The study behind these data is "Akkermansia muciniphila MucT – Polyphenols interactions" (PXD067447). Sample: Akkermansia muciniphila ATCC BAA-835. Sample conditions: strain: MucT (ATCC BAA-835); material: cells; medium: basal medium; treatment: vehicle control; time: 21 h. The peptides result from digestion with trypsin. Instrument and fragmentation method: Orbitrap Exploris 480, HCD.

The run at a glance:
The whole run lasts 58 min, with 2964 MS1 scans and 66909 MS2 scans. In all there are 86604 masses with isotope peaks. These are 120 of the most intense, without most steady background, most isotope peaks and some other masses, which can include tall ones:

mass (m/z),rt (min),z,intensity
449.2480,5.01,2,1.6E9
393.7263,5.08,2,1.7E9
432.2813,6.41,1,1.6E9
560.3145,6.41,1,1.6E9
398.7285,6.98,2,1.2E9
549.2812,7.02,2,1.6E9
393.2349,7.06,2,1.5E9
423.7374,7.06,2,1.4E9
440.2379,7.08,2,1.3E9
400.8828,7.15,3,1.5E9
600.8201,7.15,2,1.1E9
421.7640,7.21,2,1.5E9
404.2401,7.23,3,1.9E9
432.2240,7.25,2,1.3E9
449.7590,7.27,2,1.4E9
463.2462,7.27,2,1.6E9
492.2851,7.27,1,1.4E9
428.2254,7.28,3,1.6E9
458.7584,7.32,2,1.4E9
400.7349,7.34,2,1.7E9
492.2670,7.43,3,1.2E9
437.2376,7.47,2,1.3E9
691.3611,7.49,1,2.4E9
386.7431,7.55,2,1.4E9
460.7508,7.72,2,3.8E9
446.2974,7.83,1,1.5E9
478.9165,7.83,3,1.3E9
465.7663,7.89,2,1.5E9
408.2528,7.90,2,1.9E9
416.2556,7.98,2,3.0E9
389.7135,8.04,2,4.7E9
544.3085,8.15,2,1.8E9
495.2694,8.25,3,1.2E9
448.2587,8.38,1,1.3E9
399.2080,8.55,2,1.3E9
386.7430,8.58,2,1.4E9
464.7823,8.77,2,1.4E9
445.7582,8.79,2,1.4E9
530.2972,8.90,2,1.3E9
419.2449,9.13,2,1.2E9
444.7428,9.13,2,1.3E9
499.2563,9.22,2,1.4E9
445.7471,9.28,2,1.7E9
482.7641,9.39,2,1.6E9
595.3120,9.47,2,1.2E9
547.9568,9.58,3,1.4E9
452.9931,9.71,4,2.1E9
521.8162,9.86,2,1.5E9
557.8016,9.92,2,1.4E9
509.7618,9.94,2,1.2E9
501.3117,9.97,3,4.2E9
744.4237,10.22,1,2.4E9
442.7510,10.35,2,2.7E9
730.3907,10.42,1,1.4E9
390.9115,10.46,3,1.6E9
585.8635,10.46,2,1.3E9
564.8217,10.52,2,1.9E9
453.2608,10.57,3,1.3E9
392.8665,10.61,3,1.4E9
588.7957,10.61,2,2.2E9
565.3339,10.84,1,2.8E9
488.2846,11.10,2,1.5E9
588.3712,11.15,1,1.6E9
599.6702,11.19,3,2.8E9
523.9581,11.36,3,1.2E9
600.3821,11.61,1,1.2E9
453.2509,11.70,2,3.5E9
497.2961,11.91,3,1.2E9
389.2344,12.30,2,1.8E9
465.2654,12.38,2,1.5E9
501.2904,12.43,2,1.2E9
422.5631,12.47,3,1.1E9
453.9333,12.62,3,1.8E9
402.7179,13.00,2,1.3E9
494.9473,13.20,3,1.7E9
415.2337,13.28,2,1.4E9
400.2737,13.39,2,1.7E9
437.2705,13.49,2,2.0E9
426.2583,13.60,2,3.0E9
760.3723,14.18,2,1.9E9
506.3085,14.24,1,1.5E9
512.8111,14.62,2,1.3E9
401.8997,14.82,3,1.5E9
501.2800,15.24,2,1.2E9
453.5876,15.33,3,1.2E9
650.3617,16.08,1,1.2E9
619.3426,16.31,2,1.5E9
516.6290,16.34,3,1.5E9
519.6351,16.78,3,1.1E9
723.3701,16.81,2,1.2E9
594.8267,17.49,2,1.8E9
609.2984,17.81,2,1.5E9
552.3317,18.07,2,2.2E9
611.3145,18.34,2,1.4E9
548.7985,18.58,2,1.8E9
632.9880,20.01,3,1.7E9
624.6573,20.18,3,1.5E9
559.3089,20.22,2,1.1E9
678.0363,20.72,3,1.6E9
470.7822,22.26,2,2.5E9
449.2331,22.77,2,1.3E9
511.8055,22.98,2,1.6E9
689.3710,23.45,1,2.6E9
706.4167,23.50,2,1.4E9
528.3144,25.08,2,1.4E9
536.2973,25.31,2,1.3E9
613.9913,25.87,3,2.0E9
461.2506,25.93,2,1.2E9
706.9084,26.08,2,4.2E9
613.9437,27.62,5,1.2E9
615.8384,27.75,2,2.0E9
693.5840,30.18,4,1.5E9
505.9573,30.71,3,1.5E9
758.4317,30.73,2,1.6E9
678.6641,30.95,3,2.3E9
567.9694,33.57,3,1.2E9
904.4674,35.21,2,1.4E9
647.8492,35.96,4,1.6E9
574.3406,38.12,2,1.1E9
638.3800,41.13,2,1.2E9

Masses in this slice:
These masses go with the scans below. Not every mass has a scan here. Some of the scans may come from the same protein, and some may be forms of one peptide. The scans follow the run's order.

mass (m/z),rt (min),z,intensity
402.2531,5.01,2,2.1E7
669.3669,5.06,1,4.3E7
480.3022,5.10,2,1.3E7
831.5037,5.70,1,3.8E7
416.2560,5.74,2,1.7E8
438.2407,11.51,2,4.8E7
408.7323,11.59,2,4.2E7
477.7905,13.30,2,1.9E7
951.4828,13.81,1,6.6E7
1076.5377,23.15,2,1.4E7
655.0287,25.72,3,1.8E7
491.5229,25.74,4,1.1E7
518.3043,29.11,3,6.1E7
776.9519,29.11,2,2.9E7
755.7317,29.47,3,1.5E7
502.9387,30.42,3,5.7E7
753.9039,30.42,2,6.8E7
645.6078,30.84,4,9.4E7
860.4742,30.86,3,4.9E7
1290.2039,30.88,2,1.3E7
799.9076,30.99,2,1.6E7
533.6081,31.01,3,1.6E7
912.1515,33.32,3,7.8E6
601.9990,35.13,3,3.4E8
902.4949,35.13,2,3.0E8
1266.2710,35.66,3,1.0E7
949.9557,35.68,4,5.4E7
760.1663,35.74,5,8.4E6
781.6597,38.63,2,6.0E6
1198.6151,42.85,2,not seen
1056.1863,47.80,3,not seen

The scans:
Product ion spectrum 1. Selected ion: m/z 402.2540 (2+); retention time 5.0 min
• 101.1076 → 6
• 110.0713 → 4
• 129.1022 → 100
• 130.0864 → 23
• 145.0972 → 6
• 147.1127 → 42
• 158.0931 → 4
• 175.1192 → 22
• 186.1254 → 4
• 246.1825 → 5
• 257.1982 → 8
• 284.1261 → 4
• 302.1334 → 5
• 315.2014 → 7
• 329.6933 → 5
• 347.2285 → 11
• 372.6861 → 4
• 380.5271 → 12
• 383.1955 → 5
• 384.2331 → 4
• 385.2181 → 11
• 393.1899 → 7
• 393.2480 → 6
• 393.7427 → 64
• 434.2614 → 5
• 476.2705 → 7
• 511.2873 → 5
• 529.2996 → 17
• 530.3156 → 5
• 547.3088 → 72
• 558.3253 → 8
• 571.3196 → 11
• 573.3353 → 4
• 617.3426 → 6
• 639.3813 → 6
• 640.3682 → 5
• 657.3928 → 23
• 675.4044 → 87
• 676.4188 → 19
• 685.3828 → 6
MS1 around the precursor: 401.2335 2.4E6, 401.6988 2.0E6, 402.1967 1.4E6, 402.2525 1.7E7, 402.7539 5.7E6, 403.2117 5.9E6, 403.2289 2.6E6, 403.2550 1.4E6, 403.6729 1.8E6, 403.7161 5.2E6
Top hit: KKAETVK (almost certain, 99%)
From: Small ribosomal subunit protein uS14 (rpsN, B2UP25)
What each peak is: 101.1076 -> a1; 129.1022 -> y1-H2O; 130.0864 -> y1-NH3; 147.1127 -> y1; 246.1825 -> y2; 257.1982 -> b2; 284.1261 -> internal AET-H2O; 302.1334 -> internal AET; 329.6933 -> y6-NH3(2+); 347.2285 -> y3; 393.2480 -> parent-H2O(2+); 393.7427 -> parent-NH3(2+); 476.2705 -> y4; 529.2996 -> y5-H2O; 547.3088 -> y5; 558.3253 -> b5; 639.3813 -> b6-H2O; 640.3682 -> b6-NH3; 657.3928 -> b6; 675.4044 -> y6

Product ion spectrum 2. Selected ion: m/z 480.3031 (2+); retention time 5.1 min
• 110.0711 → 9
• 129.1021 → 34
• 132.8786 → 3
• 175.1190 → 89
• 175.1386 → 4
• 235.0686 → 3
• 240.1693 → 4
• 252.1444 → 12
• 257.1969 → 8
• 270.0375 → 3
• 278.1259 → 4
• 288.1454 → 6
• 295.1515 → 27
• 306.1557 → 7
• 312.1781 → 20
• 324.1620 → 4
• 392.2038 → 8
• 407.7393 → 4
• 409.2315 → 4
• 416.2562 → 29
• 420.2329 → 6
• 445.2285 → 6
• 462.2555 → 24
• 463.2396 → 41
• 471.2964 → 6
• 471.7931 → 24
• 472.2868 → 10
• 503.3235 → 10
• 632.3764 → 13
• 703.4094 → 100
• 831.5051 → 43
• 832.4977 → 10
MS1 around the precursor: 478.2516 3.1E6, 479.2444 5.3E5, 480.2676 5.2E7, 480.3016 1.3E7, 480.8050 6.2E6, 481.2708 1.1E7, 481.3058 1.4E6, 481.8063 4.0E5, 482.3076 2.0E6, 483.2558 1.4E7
Compared with scan 1, the neutral mass is about 156.10 Da heavier. Shared peaks include that scan's b2. Shifted by that mass: that scan's y4 to 632.3764 (y5 here), y5 to 703.4094 (y6 here), y6 to 831.5051 (y7 here).
Top hit: KKAETVKR (almost certain, 99%)
From: Small ribosomal subunit protein uS14 (rpsN, B2UP25)
What each peak is: 175.1190 -> y1; 240.1693 -> b2-NH3; 257.1969 -> b2; 407.7393 -> y7-NH3(2+); 416.2562 -> y7(2+); 471.2964 -> parent-H2O(2+); 471.7931 -> parent-NH3(2+); 632.3764 -> y5; 703.4094 -> y6; 831.5051 -> y7

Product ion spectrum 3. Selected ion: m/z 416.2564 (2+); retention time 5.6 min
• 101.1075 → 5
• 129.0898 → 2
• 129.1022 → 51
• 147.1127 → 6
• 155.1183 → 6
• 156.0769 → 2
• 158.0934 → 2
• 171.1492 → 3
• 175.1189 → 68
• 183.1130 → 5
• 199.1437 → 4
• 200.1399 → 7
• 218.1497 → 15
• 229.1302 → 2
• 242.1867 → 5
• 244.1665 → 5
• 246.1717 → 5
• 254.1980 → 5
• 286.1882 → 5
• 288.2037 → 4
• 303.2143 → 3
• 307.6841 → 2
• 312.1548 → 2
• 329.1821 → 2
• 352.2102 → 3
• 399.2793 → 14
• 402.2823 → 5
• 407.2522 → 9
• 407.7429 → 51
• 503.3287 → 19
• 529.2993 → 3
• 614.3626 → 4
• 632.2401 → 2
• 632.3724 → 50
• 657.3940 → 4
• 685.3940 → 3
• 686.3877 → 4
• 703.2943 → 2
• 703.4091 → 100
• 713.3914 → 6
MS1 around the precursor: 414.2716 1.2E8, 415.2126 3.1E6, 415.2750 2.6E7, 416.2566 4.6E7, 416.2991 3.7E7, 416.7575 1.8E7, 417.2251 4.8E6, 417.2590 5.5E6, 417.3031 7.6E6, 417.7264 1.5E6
Compared with scan 2, this peptide measures about 128.09 Da lighter. Recurring here: scan 2's y1, y5 and y6. Moved by the same mass, divided by the ion's charge: scan 2's y7(2+) to 352.2102 (y6(2+) here).
Top hit: KAETVKR (almost certain, 99%)
From: Small ribosomal subunit protein uS14 (rpsN, B2UP25)
What each peak is: 101.1075 -> a1; 158.0934 -> y1-NH3; 175.1189 -> y1; 183.1130 -> b2-NH3; 200.1399 -> b2; 286.1882 -> y2-NH3; 303.2143 -> y2; 307.6841 -> y5-H2O(2+); 312.1548 -> b3-NH3; 329.1821 -> b3; 352.2102 -> y6(2+); 402.2823 -> y3; 407.2522 -> parent-H2O(2+); 407.7429 -> parent-NH3(2+); 503.3287 -> y4; 529.2993 -> b5; 614.3626 -> y5-H2O; 632.3724 -> y5; 657.3940 -> b6; 685.3940 -> y6-H2O; 686.3877 -> y6-NH3; 703.4091 -> y6

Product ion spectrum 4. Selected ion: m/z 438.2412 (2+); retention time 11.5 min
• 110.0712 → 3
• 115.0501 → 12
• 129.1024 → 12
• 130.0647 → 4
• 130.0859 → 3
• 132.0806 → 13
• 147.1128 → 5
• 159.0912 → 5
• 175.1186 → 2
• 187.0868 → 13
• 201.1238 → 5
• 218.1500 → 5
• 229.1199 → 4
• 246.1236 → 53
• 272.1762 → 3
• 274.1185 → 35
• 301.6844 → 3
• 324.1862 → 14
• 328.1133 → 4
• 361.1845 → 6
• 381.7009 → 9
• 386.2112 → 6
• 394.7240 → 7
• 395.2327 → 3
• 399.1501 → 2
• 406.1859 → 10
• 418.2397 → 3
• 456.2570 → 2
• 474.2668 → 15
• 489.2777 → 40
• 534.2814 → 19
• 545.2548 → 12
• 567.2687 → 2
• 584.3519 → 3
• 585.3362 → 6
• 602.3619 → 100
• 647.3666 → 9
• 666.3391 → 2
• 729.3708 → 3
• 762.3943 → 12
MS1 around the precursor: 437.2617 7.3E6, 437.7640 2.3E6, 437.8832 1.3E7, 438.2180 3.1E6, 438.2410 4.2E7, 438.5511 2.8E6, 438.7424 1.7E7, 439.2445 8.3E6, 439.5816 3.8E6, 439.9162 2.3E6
Top hit: SWIARDK (almost certain, 99%)
From: Small ribosomal subunit protein uS14 (rpsN, B2UP25)
What each peak is: 129.1024 -> y1-H2O; 130.0859 -> y1-NH3; 147.1128 -> y1; 159.0912 -> imm. W; 246.1236 -> a2; 274.1185 -> b2; 301.6844 -> y5(2+); 386.2112 -> y6-NH3(2+); 394.7240 -> y6(2+); 418.2397 -> y3; 456.2570 -> internal IARD; 489.2777 -> y4; 584.3519 -> y5-H2O; 585.3362 -> y5-NH3; 602.3619 -> y5; 729.3708 -> b6

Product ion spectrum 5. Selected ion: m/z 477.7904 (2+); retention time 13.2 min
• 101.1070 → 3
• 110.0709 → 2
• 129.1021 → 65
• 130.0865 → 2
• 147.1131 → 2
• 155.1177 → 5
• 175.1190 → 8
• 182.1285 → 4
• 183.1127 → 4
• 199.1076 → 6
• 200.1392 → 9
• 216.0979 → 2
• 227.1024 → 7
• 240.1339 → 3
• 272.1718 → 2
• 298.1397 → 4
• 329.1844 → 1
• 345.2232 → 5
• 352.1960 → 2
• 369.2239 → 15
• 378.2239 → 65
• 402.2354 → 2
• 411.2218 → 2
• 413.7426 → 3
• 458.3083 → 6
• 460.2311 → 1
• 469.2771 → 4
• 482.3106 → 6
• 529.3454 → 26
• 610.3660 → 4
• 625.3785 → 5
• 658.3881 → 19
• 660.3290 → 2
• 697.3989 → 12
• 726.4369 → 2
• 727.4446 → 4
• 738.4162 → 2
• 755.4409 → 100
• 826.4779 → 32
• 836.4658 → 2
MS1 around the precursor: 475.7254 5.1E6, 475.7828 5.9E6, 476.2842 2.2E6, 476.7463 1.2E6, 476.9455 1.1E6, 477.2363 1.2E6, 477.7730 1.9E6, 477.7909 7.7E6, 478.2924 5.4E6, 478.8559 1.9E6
Top hit: KAPEALGLR (almost certain, 99%)
From: Hydroxymethylbilane synthase (Amuc_0090, B2ULP1)
What each peak is: 101.1070 -> a1; 175.1190 -> y1; 182.1285 -> b2-H2O; 183.1127 -> b2-NH3; 199.1076 -> internal PE-CO; 200.1392 -> b2; 227.1024 -> internal PE; 240.1339 -> b5-H2O(2+); 298.1397 -> internal APE; 345.2232 -> y3; 378.2239 -> y7(2+); 411.2218 -> internal PEAL; 413.7426 -> y8(2+); 458.3083 -> y4; 469.2771 -> parent-NH3(2+); 529.3454 -> y5; 658.3881 -> y6; 738.4162 -> y7-NH3; 755.4409 -> y7; 826.4779 -> y8

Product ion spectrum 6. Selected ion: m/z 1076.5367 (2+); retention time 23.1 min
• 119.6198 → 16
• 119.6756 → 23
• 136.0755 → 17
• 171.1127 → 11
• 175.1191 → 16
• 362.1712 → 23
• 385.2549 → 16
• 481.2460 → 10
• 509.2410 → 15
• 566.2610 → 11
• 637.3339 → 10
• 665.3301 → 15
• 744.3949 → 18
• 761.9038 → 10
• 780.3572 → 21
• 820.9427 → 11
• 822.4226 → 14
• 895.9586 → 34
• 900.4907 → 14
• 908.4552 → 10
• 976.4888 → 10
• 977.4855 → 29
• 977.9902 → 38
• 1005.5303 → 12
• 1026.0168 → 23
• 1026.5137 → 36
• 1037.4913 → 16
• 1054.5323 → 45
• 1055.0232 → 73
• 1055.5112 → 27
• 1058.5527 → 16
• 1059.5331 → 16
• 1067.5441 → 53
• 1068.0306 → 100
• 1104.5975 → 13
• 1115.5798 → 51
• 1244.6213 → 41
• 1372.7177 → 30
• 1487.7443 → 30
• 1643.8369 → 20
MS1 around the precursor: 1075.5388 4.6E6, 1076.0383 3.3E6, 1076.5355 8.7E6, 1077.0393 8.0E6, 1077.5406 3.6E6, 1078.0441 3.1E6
Top hit: TPYFGVDKEGGTGVNSSAPIR (almost certain, 99%)
From: DUF177 domain-containing protein (Amuc_0267, B2UMG1)
What each peak is: 136.0755 -> imm. Y; 171.1127 -> a2; 175.1191 -> y1; 362.1712 -> b3; 385.2549 -> y3; 481.2460 -> a4; 509.2410 -> b4; 566.2610 -> b5; 637.3339 -> a6; 665.3301 -> b6; 744.3949 -> y7; 780.3572 -> b7; 822.4226 -> y17(2+); 895.9586 -> y18(2+); 900.4907 -> y9; 908.4552 -> b8; 977.4855 -> y19(2+); 977.9902 -> y19(2+) 13C; 1026.0168 -> y20(2+); 1026.5137 -> y20(2+) 13C; 1037.4913 -> b9; 1058.5527 -> y11; 1068.0306 -> parent-NH3(2+); 1115.5798 -> y12; 1244.6213 -> y13; 1372.7177 -> y14; 1487.7443 -> y15; 1643.8369 -> y17

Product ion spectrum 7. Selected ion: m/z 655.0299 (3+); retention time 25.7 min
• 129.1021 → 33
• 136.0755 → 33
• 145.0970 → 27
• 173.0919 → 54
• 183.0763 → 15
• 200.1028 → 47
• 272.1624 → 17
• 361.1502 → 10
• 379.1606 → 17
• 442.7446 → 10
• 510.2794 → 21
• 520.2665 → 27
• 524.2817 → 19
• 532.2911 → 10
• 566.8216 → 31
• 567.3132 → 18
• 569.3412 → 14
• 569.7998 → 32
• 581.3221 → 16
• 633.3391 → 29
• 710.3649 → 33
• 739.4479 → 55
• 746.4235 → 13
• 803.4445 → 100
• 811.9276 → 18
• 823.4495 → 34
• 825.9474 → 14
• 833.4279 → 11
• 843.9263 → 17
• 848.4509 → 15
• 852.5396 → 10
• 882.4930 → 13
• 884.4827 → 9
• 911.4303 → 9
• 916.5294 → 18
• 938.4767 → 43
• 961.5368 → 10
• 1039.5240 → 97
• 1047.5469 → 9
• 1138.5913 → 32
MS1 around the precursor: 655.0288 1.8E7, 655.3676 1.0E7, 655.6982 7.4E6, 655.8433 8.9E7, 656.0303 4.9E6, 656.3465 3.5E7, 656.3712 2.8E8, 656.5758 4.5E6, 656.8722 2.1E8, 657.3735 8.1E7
Top hit: AQLKAEKDYIGLTM[+15.9949]LPR (almost certain, 99%)
From: Small ribosomal subunit protein uS14 (rpsN, B2UP25)
What each peak is: 136.0755 -> imm. Y; 183.0763 -> b2-NH3; 200.1028 -> b2; 442.7446 -> b8(2+); 524.2817 -> b9(2+); 532.2911 -> y4; 569.3412 -> y5-CH4SO; 633.3391 -> y5; 739.4479 -> y7-CH4SO; 746.4235 -> y6; 803.4445 -> y7; 825.9474 -> y14(2+); 882.4930 -> y15(2+); 884.4827 -> b8; 916.5294 -> y8; 1047.5469 -> b9
Likely co-fragmented peptide: TAVTDIEMFRK (2+), giving 173.0919 -> b2; 272.1624 -> b3; 581.3221 -> y4; 710.3649 -> y5; 823.4495 -> y6; 938.4767 -> y7; 1039.5240 -> y8; 1138.5913 -> y9

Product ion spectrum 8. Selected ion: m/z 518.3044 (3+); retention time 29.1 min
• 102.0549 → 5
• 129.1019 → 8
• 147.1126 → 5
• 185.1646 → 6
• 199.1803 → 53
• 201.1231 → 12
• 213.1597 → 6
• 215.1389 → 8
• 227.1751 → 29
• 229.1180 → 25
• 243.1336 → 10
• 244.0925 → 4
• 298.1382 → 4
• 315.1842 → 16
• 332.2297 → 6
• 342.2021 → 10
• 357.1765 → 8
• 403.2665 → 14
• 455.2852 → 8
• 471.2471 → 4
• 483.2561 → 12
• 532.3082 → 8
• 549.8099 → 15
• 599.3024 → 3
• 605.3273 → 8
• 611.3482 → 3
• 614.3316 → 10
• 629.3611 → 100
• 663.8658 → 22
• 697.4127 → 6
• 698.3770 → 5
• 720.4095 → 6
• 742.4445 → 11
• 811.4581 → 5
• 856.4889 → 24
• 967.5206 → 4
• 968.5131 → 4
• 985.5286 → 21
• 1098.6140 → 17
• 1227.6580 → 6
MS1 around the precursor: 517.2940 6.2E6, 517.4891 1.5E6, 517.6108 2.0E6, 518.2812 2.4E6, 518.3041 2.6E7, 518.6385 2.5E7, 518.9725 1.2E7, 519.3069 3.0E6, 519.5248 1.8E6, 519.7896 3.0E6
Top hit: LLVELENLPEAGKK (almost certain, 99%)
From: DUF177 domain-containing protein (Amuc_0267, B2UMG1)
What each peak is: 102.0549 -> imm. E; 129.1019 -> y1-H2O; 147.1126 -> y1; 185.1646 -> internal LV-CO; 199.1803 -> a2; 201.1231 -> internal VE-CO; 213.1597 -> internal LV; 215.1389 -> internal EL-CO; 227.1751 -> b2; 229.1180 -> internal VE; 243.1336 -> internal EL; 244.0925 -> internal EN; 298.1382 -> internal PEA; 315.1842 -> y6(2+); 332.2297 -> y3; 342.2021 -> internal LVE; 357.1765 -> internal LEN; 403.2665 -> y4; 455.2852 -> b4; 471.2471 -> internal VELE; 483.2561 -> internal PEAGK; 532.3082 -> y5; 549.8099 -> y10(2+); 605.3273 -> y11-H2O(2+); 611.3482 -> y6-H2O; 614.3316 -> y11(2+); 629.3611 -> y6; 663.8658 -> y12(2+); 697.4127 -> b6; 720.4095 -> y13(2+); 742.4445 -> y7; 811.4581 -> b7; 856.4889 -> y8; 967.5206 -> y9-H2O; 985.5286 -> y9; 1098.6140 -> y10; 1227.6580 -> y11

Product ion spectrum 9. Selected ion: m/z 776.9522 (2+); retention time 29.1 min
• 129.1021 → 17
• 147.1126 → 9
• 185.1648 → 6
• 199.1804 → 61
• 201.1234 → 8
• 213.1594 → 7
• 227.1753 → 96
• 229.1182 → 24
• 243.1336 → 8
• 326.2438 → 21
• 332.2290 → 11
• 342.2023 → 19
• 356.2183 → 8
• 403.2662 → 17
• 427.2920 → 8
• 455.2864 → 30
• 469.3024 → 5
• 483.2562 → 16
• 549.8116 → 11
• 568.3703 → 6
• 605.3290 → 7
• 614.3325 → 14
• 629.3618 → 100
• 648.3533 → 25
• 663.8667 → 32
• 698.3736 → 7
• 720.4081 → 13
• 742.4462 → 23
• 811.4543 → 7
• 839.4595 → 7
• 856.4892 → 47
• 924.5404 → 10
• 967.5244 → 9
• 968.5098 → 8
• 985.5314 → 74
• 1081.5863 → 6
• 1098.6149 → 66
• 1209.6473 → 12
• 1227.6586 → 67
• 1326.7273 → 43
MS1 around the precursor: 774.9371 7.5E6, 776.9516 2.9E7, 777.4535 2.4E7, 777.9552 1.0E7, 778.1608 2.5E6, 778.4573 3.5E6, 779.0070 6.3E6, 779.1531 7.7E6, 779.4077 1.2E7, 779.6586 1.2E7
The same neutral mass as scan 8, in a different charge state and at about the same time. Recurring here: scan 8's y8, y9, y10, y10(2+), y11, y11(2+), y12(2+) and y13(2+).
Top hit: LLVELENLPEAGKK (almost certain, 99%)
From: DUF177 domain-containing protein (Amuc_0267, B2UMG1)
What each peak is: 129.1021 -> y1-H2O; 147.1126 -> y1; 185.1648 -> internal LV-CO; 199.1804 -> a2; 201.1234 -> internal VE-CO; 213.1594 -> internal LV; 227.1753 -> b2; 229.1182 -> internal VE; 243.1336 -> internal EL; 326.2438 -> b3; 332.2290 -> y3; 342.2023 -> internal LVE; 403.2662 -> y4; 427.2920 -> a4; 455.2864 -> b4; 483.2562 -> internal PEAGK; 549.8116 -> y10(2+); 568.3703 -> b5; 605.3290 -> y11-H2O(2+); 614.3325 -> y11(2+); 629.3618 -> y6; 663.8667 -> y12(2+); 720.4081 -> y13(2+); 742.4462 -> y7; 811.4543 -> b7; 839.4595 -> y8-NH3; 856.4892 -> y8; 924.5404 -> b8; 967.5244 -> y9-H2O; 968.5098 -> y9-NH3; 985.5314 -> y9; 1081.5863 -> y10-NH3; 1098.6149 -> y10; 1209.6473 -> y11-H2O; 1227.6586 -> y11; 1326.7273 -> y12

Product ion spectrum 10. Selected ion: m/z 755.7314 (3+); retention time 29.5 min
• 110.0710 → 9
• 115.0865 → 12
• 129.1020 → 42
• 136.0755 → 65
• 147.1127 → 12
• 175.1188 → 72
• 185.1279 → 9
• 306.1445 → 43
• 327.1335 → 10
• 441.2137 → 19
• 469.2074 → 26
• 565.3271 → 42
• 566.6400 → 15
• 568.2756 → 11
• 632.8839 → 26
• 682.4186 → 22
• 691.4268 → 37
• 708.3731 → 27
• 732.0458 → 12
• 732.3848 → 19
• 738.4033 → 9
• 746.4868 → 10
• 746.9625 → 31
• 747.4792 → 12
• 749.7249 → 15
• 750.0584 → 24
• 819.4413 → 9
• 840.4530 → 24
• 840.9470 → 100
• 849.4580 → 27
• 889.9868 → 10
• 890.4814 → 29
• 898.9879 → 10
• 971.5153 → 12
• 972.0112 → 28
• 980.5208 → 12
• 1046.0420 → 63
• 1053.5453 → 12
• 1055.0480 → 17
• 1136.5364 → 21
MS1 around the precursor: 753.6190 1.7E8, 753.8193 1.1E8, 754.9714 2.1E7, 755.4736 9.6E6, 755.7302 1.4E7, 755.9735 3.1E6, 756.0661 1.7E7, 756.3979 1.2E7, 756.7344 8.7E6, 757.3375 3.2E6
Top hit: AAYYVPGREEPFAVVIRGDR (highly likely, 90%)
From: Hydroxymethylbilane synthase (Amuc_0090, B2ULP1)
What each peak is: 115.0865 -> a2; 136.0755 -> imm. Y; 175.1188 -> y1; 306.1445 -> b3; 327.1335 -> internal YY; 441.2137 -> a4; 469.2074 -> b4; 565.3271 -> y10(2+); 568.2756 -> b5; 708.3731 -> y18(3+); 732.0458 -> y19(3+); 732.3848 -> y19(3+) 13C; 749.7249 -> parent-H2O(3+); 750.0584 -> parent-NH3(3+); 840.4530 -> y15-H2O(2+); 840.9470 -> y15-NH3(2+); 849.4580 -> y15(2+); 889.9868 -> y16-H2O(2+); 890.4814 -> y16-NH3(2+); 898.9879 -> y16(2+); 971.5153 -> y17-H2O(2+); 972.0112 -> y17-NH3(2+); 980.5208 -> y17(2+); 1046.0420 -> b19(2+); 1053.5453 -> y18-NH3(2+); 1136.5364 -> b10

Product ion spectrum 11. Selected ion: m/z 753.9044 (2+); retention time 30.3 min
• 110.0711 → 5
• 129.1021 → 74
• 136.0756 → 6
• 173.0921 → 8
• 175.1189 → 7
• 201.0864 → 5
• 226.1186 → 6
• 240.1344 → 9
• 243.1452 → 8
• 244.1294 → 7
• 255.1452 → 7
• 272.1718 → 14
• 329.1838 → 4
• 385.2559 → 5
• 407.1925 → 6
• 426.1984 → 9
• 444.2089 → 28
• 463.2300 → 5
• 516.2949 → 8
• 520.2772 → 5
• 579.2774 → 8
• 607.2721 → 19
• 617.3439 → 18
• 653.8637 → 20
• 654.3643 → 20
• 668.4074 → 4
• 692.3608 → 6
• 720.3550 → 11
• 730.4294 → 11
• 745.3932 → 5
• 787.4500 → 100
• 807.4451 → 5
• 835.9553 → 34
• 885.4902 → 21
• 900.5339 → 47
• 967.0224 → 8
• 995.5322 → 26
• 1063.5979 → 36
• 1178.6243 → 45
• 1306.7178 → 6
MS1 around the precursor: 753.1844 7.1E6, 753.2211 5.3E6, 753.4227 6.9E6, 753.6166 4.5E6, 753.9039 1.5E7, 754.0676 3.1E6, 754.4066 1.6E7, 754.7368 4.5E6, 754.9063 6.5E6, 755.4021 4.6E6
Top hit: AEKDYIGLTMLPR (almost certain, 99%)
From: Small ribosomal subunit protein uS14 (rpsN, B2UP25)
What each peak is: 136.0756 -> imm. Y; 173.0921 -> a2; 175.1189 -> y1; 201.0864 -> b2; 244.1294 -> internal KD; 255.1452 -> y2-NH3; 272.1718 -> y2; 329.1838 -> b3; 385.2559 -> y3; 407.1925 -> internal KDY; 426.1984 -> b4-H2O; 444.2089 -> b4; 516.2949 -> y4; 520.2772 -> internal KDYI; 579.2774 -> a5; 607.2721 -> b5; 617.3439 -> y5; 653.8637 -> y11(2+); 654.3643 -> y11(2+) 13C; 692.3608 -> a6; 720.3550 -> b6; 730.4294 -> y6; 745.3932 -> parent-NH3(2+); 787.4500 -> y7; 900.5339 -> y8; 1063.5979 -> y9; 1178.6243 -> y10; 1306.7178 -> y11

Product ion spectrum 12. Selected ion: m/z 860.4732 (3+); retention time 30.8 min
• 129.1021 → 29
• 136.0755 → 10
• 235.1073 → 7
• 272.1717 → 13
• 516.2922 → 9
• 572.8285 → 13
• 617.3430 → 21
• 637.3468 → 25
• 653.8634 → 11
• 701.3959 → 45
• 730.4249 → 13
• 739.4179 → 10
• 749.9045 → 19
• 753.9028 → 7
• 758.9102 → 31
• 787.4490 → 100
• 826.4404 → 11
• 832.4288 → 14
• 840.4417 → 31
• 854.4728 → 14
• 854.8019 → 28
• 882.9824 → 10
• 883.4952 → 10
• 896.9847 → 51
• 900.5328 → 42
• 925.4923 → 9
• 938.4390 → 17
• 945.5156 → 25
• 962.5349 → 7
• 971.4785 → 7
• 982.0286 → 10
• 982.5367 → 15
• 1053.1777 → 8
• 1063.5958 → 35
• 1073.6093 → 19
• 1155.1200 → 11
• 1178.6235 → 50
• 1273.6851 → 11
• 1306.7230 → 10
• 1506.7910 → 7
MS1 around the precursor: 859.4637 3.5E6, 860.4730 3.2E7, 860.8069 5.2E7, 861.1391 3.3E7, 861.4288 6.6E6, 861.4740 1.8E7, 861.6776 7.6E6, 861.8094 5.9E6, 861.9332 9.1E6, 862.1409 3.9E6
Relative to scan 11, the neutral mass is about 1072.60 Da heavier. Recurring here: scan 11's y5, y6, y7, y8, y9, y10, y11 and y11(2+). Shifted by that mass: that scan's b2 to 1273.6851 (b11 here).
Top hit: YAELRAQLKAEKDYIGLTMLPR (almost certain, 99%)
From: Small ribosomal subunit protein uS14 (rpsN, B2UP25)
What each peak is: 136.0755 -> imm. Y; 235.1073 -> b2; 272.1717 -> y2; 516.2922 -> y4; 572.8285 -> b10(2+); 617.3430 -> y5; 637.3468 -> b11(2+); 653.8634 -> y11(2+); 701.3959 -> b12(2+); 730.4249 -> y6; 749.9045 -> b13-H2O(2+); 753.9028 -> y13(2+); 758.9102 -> b13(2+); 787.4490 -> y7; 832.4288 -> b7; 840.4417 -> b14(2+); 854.4728 -> parent-H2O(3+); 854.8019 -> parent-NH3(3+); 896.9847 -> b15(2+); 900.5328 -> y8; 925.4923 -> b16(2+); 945.5156 -> b8; 982.0286 -> b17(2+); 982.5367 -> b17(2+) 13C; 1063.5958 -> y9; 1073.6093 -> b9; 1178.6235 -> y10; 1273.6851 -> b11; 1306.7230 -> y11; 1506.7910 -> y13

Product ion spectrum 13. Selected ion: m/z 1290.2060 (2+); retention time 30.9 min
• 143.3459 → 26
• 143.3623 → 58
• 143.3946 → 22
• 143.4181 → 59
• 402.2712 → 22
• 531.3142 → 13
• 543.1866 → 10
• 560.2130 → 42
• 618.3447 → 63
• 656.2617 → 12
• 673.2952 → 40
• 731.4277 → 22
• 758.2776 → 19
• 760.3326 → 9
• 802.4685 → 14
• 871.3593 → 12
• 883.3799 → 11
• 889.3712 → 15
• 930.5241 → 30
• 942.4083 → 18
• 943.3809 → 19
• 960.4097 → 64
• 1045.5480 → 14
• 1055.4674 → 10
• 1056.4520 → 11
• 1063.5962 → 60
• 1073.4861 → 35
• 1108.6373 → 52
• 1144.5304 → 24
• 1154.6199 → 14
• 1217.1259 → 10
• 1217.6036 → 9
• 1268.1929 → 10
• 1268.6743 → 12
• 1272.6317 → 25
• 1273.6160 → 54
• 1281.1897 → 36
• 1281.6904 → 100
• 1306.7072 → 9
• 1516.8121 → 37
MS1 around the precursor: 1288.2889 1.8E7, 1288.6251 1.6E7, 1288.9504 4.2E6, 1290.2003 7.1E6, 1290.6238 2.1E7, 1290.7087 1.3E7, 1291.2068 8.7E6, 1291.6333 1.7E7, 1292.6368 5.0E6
Relative to scan 11, this peptide measures about 1072.60 Da heavier. Recurring here: that scan's y9 and y11. Moved by the same mass: that scan's b4 to 1516.8121 (b13 here).
Top hit: YAELRAQLKAEKDYIGLTMLPR (about even, 60%)
From: Small ribosomal subunit protein uS14 (rpsN, B2UP25), if the peptide is right
What each peak is: 1063.5962 -> y9; 1108.6373 -> y19(2+); 1154.6199 -> b20(2+); 1281.1897 -> parent-H2O(2+); 1281.6904 -> parent-NH3(2+); 1306.7072 -> y11; 1516.8121 -> b13

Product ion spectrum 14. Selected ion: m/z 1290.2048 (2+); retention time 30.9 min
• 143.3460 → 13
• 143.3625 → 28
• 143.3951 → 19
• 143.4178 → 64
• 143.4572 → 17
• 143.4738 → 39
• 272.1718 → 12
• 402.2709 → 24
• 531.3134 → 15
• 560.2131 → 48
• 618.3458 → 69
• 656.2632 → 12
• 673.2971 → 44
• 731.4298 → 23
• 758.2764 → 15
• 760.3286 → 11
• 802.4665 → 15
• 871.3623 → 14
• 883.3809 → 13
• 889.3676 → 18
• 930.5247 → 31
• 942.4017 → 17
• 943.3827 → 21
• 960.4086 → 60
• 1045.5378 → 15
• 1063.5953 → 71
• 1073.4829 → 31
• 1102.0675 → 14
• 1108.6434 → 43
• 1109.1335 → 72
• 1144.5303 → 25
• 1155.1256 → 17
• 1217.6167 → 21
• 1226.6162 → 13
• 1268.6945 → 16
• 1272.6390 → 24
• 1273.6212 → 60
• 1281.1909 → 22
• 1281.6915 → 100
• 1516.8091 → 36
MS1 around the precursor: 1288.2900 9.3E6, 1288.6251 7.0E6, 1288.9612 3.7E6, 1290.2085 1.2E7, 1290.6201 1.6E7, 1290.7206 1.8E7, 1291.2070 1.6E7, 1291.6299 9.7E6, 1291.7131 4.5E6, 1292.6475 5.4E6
Compared with scan 11, the neutral mass is about 1072.60 Da heavier. Recurring here: scan 11's y2 and y9. Shifted by that mass: scan 11's b4 to 1516.8091 (b13 here).
Top hit: YAELRAQLKAEKDYIGLTMLPR (about even, 60%)
From: Small ribosomal subunit protein uS14 (rpsN, B2UP25), if the peptide is right
What each peak is: 272.1718 -> y2; 1063.5953 -> y9; 1108.6434 -> y19(2+); 1281.1909 -> parent-H2O(2+); 1281.6915 -> parent-NH3(2+); 1516.8091 -> b13

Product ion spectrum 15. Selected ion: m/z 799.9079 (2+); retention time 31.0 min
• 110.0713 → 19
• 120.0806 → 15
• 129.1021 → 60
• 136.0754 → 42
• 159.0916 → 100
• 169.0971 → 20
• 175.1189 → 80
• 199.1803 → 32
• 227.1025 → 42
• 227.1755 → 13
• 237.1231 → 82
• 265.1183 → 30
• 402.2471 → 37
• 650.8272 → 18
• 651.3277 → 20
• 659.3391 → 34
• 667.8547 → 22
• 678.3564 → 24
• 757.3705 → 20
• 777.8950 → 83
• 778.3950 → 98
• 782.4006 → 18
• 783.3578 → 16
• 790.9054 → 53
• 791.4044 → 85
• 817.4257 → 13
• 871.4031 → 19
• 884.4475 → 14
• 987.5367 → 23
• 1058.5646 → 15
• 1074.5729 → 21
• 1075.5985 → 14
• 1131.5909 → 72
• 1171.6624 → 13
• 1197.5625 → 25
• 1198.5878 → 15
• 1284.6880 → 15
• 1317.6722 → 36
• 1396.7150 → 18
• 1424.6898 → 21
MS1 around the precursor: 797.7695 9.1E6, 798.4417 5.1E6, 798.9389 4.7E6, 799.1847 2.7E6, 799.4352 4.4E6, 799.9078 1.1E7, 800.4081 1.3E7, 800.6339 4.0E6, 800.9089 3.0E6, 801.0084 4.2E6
Top hit: TYWGSGLRFENLR (highly likely, 90%)
From: Hydroxymethylbilane synthase (Amuc_0090, B2ULP1)
What each peak is: 120.0806 -> imm. F; 136.0754 -> imm. Y; 159.0916 -> imm. W; 175.1189 -> y1; 237.1231 -> a2; 265.1183 -> b2; 402.2471 -> y3; 659.3391 -> y11-NH3(2+); 667.8547 -> y11(2+); 678.3564 -> y5; 790.9054 -> parent-H2O(2+); 791.4044 -> parent-NH3(2+); 817.4257 -> y6-NH3; 987.5367 -> y8-NH3; 1074.5729 -> y9-NH3; 1131.5909 -> y10-NH3; 1197.5625 -> b10; 1317.6722 -> y11-NH3; 1424.6898 -> b12

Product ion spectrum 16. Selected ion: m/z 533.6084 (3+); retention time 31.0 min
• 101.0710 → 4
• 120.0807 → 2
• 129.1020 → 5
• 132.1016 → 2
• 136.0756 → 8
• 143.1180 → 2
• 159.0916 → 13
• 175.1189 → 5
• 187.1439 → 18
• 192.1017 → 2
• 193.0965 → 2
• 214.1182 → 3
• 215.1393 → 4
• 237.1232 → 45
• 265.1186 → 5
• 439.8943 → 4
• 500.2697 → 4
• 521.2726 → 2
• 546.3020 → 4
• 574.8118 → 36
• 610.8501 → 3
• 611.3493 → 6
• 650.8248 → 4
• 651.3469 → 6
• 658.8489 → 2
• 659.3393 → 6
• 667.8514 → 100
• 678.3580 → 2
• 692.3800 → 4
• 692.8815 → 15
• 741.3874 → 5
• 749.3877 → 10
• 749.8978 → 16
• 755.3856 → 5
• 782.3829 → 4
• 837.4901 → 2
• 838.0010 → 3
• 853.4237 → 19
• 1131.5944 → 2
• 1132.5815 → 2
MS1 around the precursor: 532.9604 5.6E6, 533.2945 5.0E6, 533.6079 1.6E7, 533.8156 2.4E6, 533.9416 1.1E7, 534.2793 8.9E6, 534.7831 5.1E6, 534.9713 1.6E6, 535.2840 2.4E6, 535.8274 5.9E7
Same neutral mass as scan 15, at another charge and at about the same time. Shared peaks include that scan's b2, y1, y5 and y11(2+).
Top hit: TYWGSGLRFENLR (almost certain, 99%)
From: Hydroxymethylbilane synthase (Amuc_0090, B2ULP1)
What each peak is: 120.0807 -> imm. F; 136.0756 -> imm. Y; 159.0916 -> imm. W; 175.1189 -> y1; 237.1232 -> a2; 265.1186 -> b2; 546.3020 -> y9(2+); 574.8118 -> y10(2+); 658.8489 -> y11-H2O(2+); 659.3393 -> y11-NH3(2+); 667.8514 -> y11(2+); 678.3580 -> y5; 749.3877 -> y12(2+); 1131.5944 -> y10-NH3

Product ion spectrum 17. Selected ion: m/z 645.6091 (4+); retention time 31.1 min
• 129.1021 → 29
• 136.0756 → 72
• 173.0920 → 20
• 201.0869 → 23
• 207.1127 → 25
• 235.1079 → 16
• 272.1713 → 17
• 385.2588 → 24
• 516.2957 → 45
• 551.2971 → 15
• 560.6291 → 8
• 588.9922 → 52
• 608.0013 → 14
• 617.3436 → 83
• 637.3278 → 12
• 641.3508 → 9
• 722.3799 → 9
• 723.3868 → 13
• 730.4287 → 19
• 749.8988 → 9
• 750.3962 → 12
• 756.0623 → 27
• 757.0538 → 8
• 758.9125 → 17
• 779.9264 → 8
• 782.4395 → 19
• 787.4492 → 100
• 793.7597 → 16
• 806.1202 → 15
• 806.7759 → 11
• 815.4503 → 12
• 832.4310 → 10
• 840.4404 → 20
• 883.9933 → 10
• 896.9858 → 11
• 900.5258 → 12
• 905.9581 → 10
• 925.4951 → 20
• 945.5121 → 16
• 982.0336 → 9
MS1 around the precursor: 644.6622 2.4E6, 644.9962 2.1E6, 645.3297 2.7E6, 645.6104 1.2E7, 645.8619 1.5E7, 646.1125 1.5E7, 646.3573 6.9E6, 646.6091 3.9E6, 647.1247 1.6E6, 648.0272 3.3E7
Same neutral mass as scan 12, at another charge and at about the same time. Recurring here: that scan's b16(2+), b17(2+), y2, y4, y5, y6, y7 and y8.
Top hit: YAELRAQLKAEKDYIGLTMLPR (almost certain, 99%)
From: Small ribosomal subunit protein uS14 (rpsN, B2UP25)
What each peak is: 136.0756 -> imm. Y; 173.0920 -> internal AE-CO; 201.0869 -> internal AE; 207.1127 -> a2; 235.1079 -> b2; 272.1713 -> y2; 385.2588 -> y3; 516.2957 -> y4; 560.6291 -> b14(3+); 617.3436 -> y5; 641.3508 -> parent-NH3(4+); 730.4287 -> y6; 749.8988 -> b13-H2O(2+); 750.3962 -> b13-NH3(2+); 758.9125 -> b13(2+); 782.4395 -> y20(3+); 787.4492 -> y7; 806.1202 -> y21(3+); 832.4310 -> b7; 840.4404 -> b14(2+); 896.9858 -> b15(2+); 900.5258 -> y8; 925.4951 -> b16(2+); 945.5121 -> b8; 982.0336 -> b17(2+)

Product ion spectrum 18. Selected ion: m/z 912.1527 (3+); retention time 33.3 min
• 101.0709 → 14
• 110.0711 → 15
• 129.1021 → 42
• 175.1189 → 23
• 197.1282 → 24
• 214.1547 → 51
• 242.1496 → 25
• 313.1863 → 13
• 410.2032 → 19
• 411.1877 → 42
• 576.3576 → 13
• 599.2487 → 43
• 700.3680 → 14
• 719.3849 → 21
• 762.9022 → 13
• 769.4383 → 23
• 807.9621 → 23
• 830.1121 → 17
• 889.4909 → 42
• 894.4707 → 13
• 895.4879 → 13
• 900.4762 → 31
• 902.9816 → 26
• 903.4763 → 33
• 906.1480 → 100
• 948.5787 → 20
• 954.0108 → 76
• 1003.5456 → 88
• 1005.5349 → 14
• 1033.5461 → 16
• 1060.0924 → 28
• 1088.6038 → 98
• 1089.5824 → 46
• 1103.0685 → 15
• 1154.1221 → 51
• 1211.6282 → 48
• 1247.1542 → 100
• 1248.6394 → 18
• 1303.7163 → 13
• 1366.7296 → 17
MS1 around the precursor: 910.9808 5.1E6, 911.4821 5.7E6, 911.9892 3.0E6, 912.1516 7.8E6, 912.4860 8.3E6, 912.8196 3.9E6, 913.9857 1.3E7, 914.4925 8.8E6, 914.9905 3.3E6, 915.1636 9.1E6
Top hit: QLADMGLVEYTQYAPVKLTPQGRR (almost certain, 99%)
From: Transcriptional regulator MntR (Amuc_0246, B2UME0)
What each peak is: 101.0709 -> a1; 175.1189 -> y1; 197.1282 -> internal PV; 214.1547 -> a2; 242.1496 -> b2; 313.1863 -> b3; 410.2032 -> b4-H2O; 411.1877 -> b4-NH3; 576.3576 -> y10(2+); 599.2487 -> b6-NH3; 807.9621 -> y14(2+); 889.4909 -> y15(2+); 906.1480 -> parent-H2O(3+); 954.0108 -> y16(2+); 1003.5456 -> y17(2+); 1060.0924 -> y18(2+); 1088.6038 -> y19(2+); 1154.1221 -> y20(2+); 1211.6282 -> y21(2+); 1247.1542 -> y22(2+); 1303.7163 -> y23(2+)

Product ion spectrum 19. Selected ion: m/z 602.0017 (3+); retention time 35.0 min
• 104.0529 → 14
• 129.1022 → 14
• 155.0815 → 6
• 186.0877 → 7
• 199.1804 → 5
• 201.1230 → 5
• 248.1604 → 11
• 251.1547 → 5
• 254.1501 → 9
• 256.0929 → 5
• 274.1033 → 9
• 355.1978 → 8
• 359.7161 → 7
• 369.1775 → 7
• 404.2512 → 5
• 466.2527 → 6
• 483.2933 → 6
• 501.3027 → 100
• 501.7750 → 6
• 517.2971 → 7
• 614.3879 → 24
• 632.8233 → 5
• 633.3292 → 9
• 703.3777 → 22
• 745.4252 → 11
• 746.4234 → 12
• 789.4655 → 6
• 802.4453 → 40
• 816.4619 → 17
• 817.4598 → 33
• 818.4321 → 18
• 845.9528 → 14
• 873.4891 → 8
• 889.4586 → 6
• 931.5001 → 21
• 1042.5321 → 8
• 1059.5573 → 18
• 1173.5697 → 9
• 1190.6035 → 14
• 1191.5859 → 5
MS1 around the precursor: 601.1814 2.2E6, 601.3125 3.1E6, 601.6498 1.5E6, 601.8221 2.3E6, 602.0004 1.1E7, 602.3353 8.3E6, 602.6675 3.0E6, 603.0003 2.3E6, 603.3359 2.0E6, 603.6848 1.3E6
Top hit: ISFRELANAGMIPGVTK (highly likely, 90%)
From: Small ribosomal subunit protein uS14 (rpsN, B2UP25)
What each peak is: 104.0529 -> imm. M; 129.1022 -> y1-H2O; 155.0815 -> internal PG; 186.0877 -> internal AN; 201.1230 -> b2; 248.1604 -> y2; 251.1547 -> y5(2+); 254.1501 -> internal PGV; 355.1978 -> internal PGVT; 404.2512 -> y4; 466.2527 -> b8(2+); 483.2933 -> y5-H2O; 501.3027 -> y5; 501.7750 -> b9(2+); 614.3879 -> y6; 633.3292 -> b5; 745.4252 -> y7; 746.4234 -> b6; 789.4655 -> a7; 802.4453 -> y8; 817.4598 -> b7; 845.9528 -> y16(2+); 873.4891 -> y9; 931.5001 -> b8; 1042.5321 -> b10-NH3; 1059.5573 -> b10; 1173.5697 -> b11-NH3; 1190.6035 -> b11

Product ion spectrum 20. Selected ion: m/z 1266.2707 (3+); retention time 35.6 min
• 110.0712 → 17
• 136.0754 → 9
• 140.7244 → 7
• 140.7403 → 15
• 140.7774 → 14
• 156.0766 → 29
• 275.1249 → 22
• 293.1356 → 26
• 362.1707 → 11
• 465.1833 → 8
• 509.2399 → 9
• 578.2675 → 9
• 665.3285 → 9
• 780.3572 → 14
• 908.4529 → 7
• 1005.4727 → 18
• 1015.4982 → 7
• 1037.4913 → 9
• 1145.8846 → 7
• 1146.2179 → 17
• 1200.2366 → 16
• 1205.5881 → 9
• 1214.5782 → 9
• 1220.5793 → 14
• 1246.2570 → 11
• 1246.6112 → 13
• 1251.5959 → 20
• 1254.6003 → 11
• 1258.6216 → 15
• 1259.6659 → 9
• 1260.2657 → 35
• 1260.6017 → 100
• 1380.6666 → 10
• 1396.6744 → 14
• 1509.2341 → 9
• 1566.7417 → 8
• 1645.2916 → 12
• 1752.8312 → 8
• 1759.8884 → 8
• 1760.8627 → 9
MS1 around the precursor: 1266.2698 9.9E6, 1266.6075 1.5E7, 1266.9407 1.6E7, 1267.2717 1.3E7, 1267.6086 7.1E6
Compared with scan 6, the neutral mass is about 1644.73 Da heavier. Recurring here: scan 6's b3, b4, b6, b7, b8 and b9.
Top hit: TPYFGVDKEGGTGVNSSAPIRNSGVWDALNELGDHH (highly likely, 90%)
From: DUF177 domain-containing protein (Amuc_0267, B2UMG1)
What each peak is: 110.0712 -> imm. H; 136.0754 -> imm. Y; 156.0766 -> y1; 275.1249 -> y2-H2O; 293.1356 -> y2; 362.1707 -> b3; 465.1833 -> y4; 509.2399 -> b4; 578.2675 -> y5; 665.3285 -> b6; 780.3572 -> b7; 908.4529 -> b8; 1005.4727 -> y9; 1015.4982 -> y18(2+); 1037.4913 -> b9; 1145.8846 -> y33(3+); 1146.2179 -> y33(3+) 13C; 1200.2366 -> y34(3+); 1260.2657 -> parent-H2O(3+); 1260.6017 -> parent-NH3(3+); 1380.6666 -> y27(2+); 1396.6744 -> b27(2+); 1509.2341 -> y29(2+); 1566.7417 -> y30(2+); 1752.8312 -> b34(2+)

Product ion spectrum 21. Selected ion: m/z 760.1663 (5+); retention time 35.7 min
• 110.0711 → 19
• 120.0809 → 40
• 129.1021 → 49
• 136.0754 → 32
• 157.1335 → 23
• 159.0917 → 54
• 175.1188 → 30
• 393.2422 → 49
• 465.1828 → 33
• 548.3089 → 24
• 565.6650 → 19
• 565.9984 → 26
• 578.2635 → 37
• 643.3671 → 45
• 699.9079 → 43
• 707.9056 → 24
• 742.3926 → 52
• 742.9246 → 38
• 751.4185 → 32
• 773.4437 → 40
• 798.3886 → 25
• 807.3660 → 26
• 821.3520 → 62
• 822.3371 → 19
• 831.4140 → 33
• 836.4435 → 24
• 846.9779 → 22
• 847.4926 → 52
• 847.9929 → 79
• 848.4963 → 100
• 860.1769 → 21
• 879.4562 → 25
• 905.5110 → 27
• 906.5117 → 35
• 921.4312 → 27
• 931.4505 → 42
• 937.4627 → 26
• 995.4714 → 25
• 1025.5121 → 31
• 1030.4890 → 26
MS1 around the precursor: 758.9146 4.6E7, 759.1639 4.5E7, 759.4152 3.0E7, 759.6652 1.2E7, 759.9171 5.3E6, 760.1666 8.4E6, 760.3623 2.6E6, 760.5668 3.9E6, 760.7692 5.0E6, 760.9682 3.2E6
Top hit: TPYFGVDKEGGTGVNSSAPIRNSGVWDALNELGDHH (about even, 60%)
From: DUF177 domain-containing protein (Amuc_0267, B2UMG1), if the peptide is right
What each peak is: 110.0711 -> imm. H; 120.0809 -> imm. F; 136.0754 -> imm. Y; 159.0917 -> imm. W; 465.1828 -> y4; 578.2635 -> y5; 821.3520 -> y7; 931.4505 -> b27(3+)

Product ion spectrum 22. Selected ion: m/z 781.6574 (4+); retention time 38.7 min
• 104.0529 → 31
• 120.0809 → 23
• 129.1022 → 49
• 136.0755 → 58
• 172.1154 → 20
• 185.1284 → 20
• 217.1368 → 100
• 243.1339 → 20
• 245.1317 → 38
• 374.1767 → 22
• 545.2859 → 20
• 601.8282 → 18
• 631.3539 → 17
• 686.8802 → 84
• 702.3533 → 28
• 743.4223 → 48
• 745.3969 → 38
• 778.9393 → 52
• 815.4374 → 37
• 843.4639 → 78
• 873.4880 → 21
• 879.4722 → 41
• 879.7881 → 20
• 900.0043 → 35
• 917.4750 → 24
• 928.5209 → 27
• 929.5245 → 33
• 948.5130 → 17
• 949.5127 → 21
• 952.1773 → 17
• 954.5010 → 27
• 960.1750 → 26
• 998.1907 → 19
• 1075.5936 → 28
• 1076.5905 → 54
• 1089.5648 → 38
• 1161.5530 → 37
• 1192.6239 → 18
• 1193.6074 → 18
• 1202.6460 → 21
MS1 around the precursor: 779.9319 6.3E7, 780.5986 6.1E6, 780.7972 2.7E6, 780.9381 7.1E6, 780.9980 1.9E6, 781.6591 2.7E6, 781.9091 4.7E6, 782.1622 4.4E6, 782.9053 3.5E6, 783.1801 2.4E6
Top hit: MLELTKSNEDYLEAIGLLSEKNGTAQVR selected as M+1 (almost certain, 99%)
From: Transcriptional regulator MntR (Amuc_0246, B2UME0)
What each peak is: 104.0529 -> imm. M; 136.0755 -> imm. Y; 185.1284 -> internal AI; 217.1368 -> a2; 243.1339 -> internal LE; 245.1317 -> b2; 374.1767 -> b3; 545.2859 -> y10(2+); 601.8282 -> y11(2+); 631.3539 -> y6; 686.8802 -> y13(2+); 743.4223 -> y14(2+); 745.3969 -> y7; 778.9393 -> y15(2+); 843.4639 -> y16(2+); 873.4880 -> y8; 900.0043 -> y17(2+); 917.4750 -> b8; 960.1750 -> y26(3+); 1089.5648 -> y10; 1161.5530 -> b10; 1202.6460 -> y11

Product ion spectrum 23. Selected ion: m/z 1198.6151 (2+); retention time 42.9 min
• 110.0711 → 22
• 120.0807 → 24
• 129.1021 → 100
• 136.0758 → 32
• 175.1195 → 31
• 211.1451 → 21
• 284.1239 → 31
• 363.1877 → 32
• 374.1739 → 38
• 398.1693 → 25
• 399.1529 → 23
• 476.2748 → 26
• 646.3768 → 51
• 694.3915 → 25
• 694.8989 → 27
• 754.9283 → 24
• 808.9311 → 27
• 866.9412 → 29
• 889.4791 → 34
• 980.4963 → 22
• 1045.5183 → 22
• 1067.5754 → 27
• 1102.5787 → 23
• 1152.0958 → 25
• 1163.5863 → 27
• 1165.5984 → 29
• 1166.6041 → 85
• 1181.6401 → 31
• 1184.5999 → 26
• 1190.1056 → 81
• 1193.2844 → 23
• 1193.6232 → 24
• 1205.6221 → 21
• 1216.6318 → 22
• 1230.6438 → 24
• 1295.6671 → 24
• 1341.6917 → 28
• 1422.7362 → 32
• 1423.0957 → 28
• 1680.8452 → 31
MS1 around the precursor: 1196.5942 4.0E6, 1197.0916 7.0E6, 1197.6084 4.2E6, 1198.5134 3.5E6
Top hit: MLELTKSNEDYLEAIGLLSEK (highly likely, 90%)
From: Transcriptional regulator MntR (Amuc_0246, B2UME0)
What each peak is: 129.1021 -> y1-H2O; 136.0758 -> imm. Y; 363.1877 -> y3; 374.1739 -> b3; 476.2748 -> y4; 646.3768 -> y6; 1190.1056 -> parent-NH3(2+); 1680.8452 -> y15

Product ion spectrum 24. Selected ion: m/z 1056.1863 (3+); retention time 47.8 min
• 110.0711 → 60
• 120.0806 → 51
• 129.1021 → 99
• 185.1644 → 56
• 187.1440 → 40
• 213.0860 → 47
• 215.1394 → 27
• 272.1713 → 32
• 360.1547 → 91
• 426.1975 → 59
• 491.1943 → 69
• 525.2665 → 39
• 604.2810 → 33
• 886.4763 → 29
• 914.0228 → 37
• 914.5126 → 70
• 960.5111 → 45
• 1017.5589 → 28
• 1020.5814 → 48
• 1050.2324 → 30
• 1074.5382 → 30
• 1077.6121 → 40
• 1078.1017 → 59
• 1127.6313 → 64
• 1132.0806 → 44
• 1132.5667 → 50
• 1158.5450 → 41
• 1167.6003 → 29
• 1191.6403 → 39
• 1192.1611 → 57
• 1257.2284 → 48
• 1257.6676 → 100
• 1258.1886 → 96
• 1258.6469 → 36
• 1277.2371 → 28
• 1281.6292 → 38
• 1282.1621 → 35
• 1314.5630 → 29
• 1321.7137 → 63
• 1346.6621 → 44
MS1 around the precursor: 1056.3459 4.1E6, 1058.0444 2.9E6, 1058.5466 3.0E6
Top hit: no peptide assigned

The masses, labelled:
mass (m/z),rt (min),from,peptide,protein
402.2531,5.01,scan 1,KKAETVK,rpsN
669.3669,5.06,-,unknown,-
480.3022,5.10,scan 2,KKAETVKR,rpsN
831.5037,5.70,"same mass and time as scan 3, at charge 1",KAETVKR,rpsN
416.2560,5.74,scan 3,KAETVKR,rpsN
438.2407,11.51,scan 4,SWIARDK,rpsN
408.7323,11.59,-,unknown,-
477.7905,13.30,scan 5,KAPEALGLR,Hydroxymethylbilane synthase (B2ULP1)
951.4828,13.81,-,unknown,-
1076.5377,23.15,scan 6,TPYFGVDKEGGTGVNSSAPIR,DUF177 domain-containing protein (B2UMG1)
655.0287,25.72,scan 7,AQLKAEKDYIGLTM[+15.9949]LPR,rpsN
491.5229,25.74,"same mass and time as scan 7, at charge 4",AQLKAEKDYIGLTM[+15.9949]LPR,rpsN
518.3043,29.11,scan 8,LLVELENLPEAGKK,DUF177 domain-containing protein (B2UMG1)
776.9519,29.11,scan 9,LLVELENLPEAGKK,DUF177 domain-containing protein (B2UMG1)
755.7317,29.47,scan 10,AAYYVPGREEPFAVVIRGDR,Hydroxymethylbilane synthase (B2ULP1)
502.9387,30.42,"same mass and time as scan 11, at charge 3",AEKDYIGLTMLPR,rpsN
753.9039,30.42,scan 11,AEKDYIGLTMLPR,rpsN
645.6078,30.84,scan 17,YAELRAQLKAEKDYIGLTMLPR,rpsN
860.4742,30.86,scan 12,YAELRAQLKAEKDYIGLTMLPR,rpsN
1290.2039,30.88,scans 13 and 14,YAELRAQLKAEKDYIGLTMLPR (uncertain),"rpsN, if the peptide is right"
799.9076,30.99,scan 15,TYWGSGLRFENLR,Hydroxymethylbilane synthase (B2ULP1)
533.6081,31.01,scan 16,TYWGSGLRFENLR,Hydroxymethylbilane synthase (B2ULP1)
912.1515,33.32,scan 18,QLADMGLVEYTQYAPVKLTPQGRR,Transcriptional regulator MntR (B2UME0)
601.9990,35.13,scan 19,ISFRELANAGMIPGVTK,rpsN
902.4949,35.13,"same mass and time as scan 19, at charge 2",ISFRELANAGMIPGVTK,rpsN
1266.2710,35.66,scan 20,TPYFGVDKEGGTGVNSSAPIRNSGVWDALNELGDHH,DUF177 domain-containing protein (B2UMG1)
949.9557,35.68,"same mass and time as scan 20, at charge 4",TPYFGVDKEGGTGVNSSAPIRNSGVWDALNELGDHH,DUF177 domain-containing protein (B2UMG1)
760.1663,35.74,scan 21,TPYFGVDKEGGTGVNSSAPIRNSGVWDALNELGDHH (uncertain),"DUF177 domain-containing protein (B2UMG1), if the peptide is right"
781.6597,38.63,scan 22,MLELTKSNEDYLEAIGLLSEKNGTAQVR selected as M+1,Transcriptional regulator MntR (B2UME0)
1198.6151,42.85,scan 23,MLELTKSNEDYLEAIGLLSEK,Transcriptional regulator MntR (B2UME0)
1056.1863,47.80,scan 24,unknown,-

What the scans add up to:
- Scans 1, 2, 3, 4, 7, 11, 12, 17 and 19: 8 peptides of Small ribosomal subunit protein uS14 (rpsN, B2UP25). These scans cover residues 5-41 and 70-86 of its 89 residues. Scans 13 and 14 may belong here too.
- Scans 5, 10, 15 and 16: 3 peptides of Hydroxymethylbilane synthase (Amuc_0090, B2ULP1). These scans cover residues 141-153 and 275-303 of its 325 residues.
- Scans 6, 8, 9 and 20: 3 peptides of DUF177 domain-containing protein (Amuc_0267, B2UMG1). These scans cover residues 4-17 and 128-163 of its 163 residues. Scan 21 may belong here too.
- Scans 18, 22 and 23: 3 peptides of Transcriptional regulator MntR (Amuc_0246, B2UME0). These scans cover residues 1-28 and 47-70 of its 133 residues.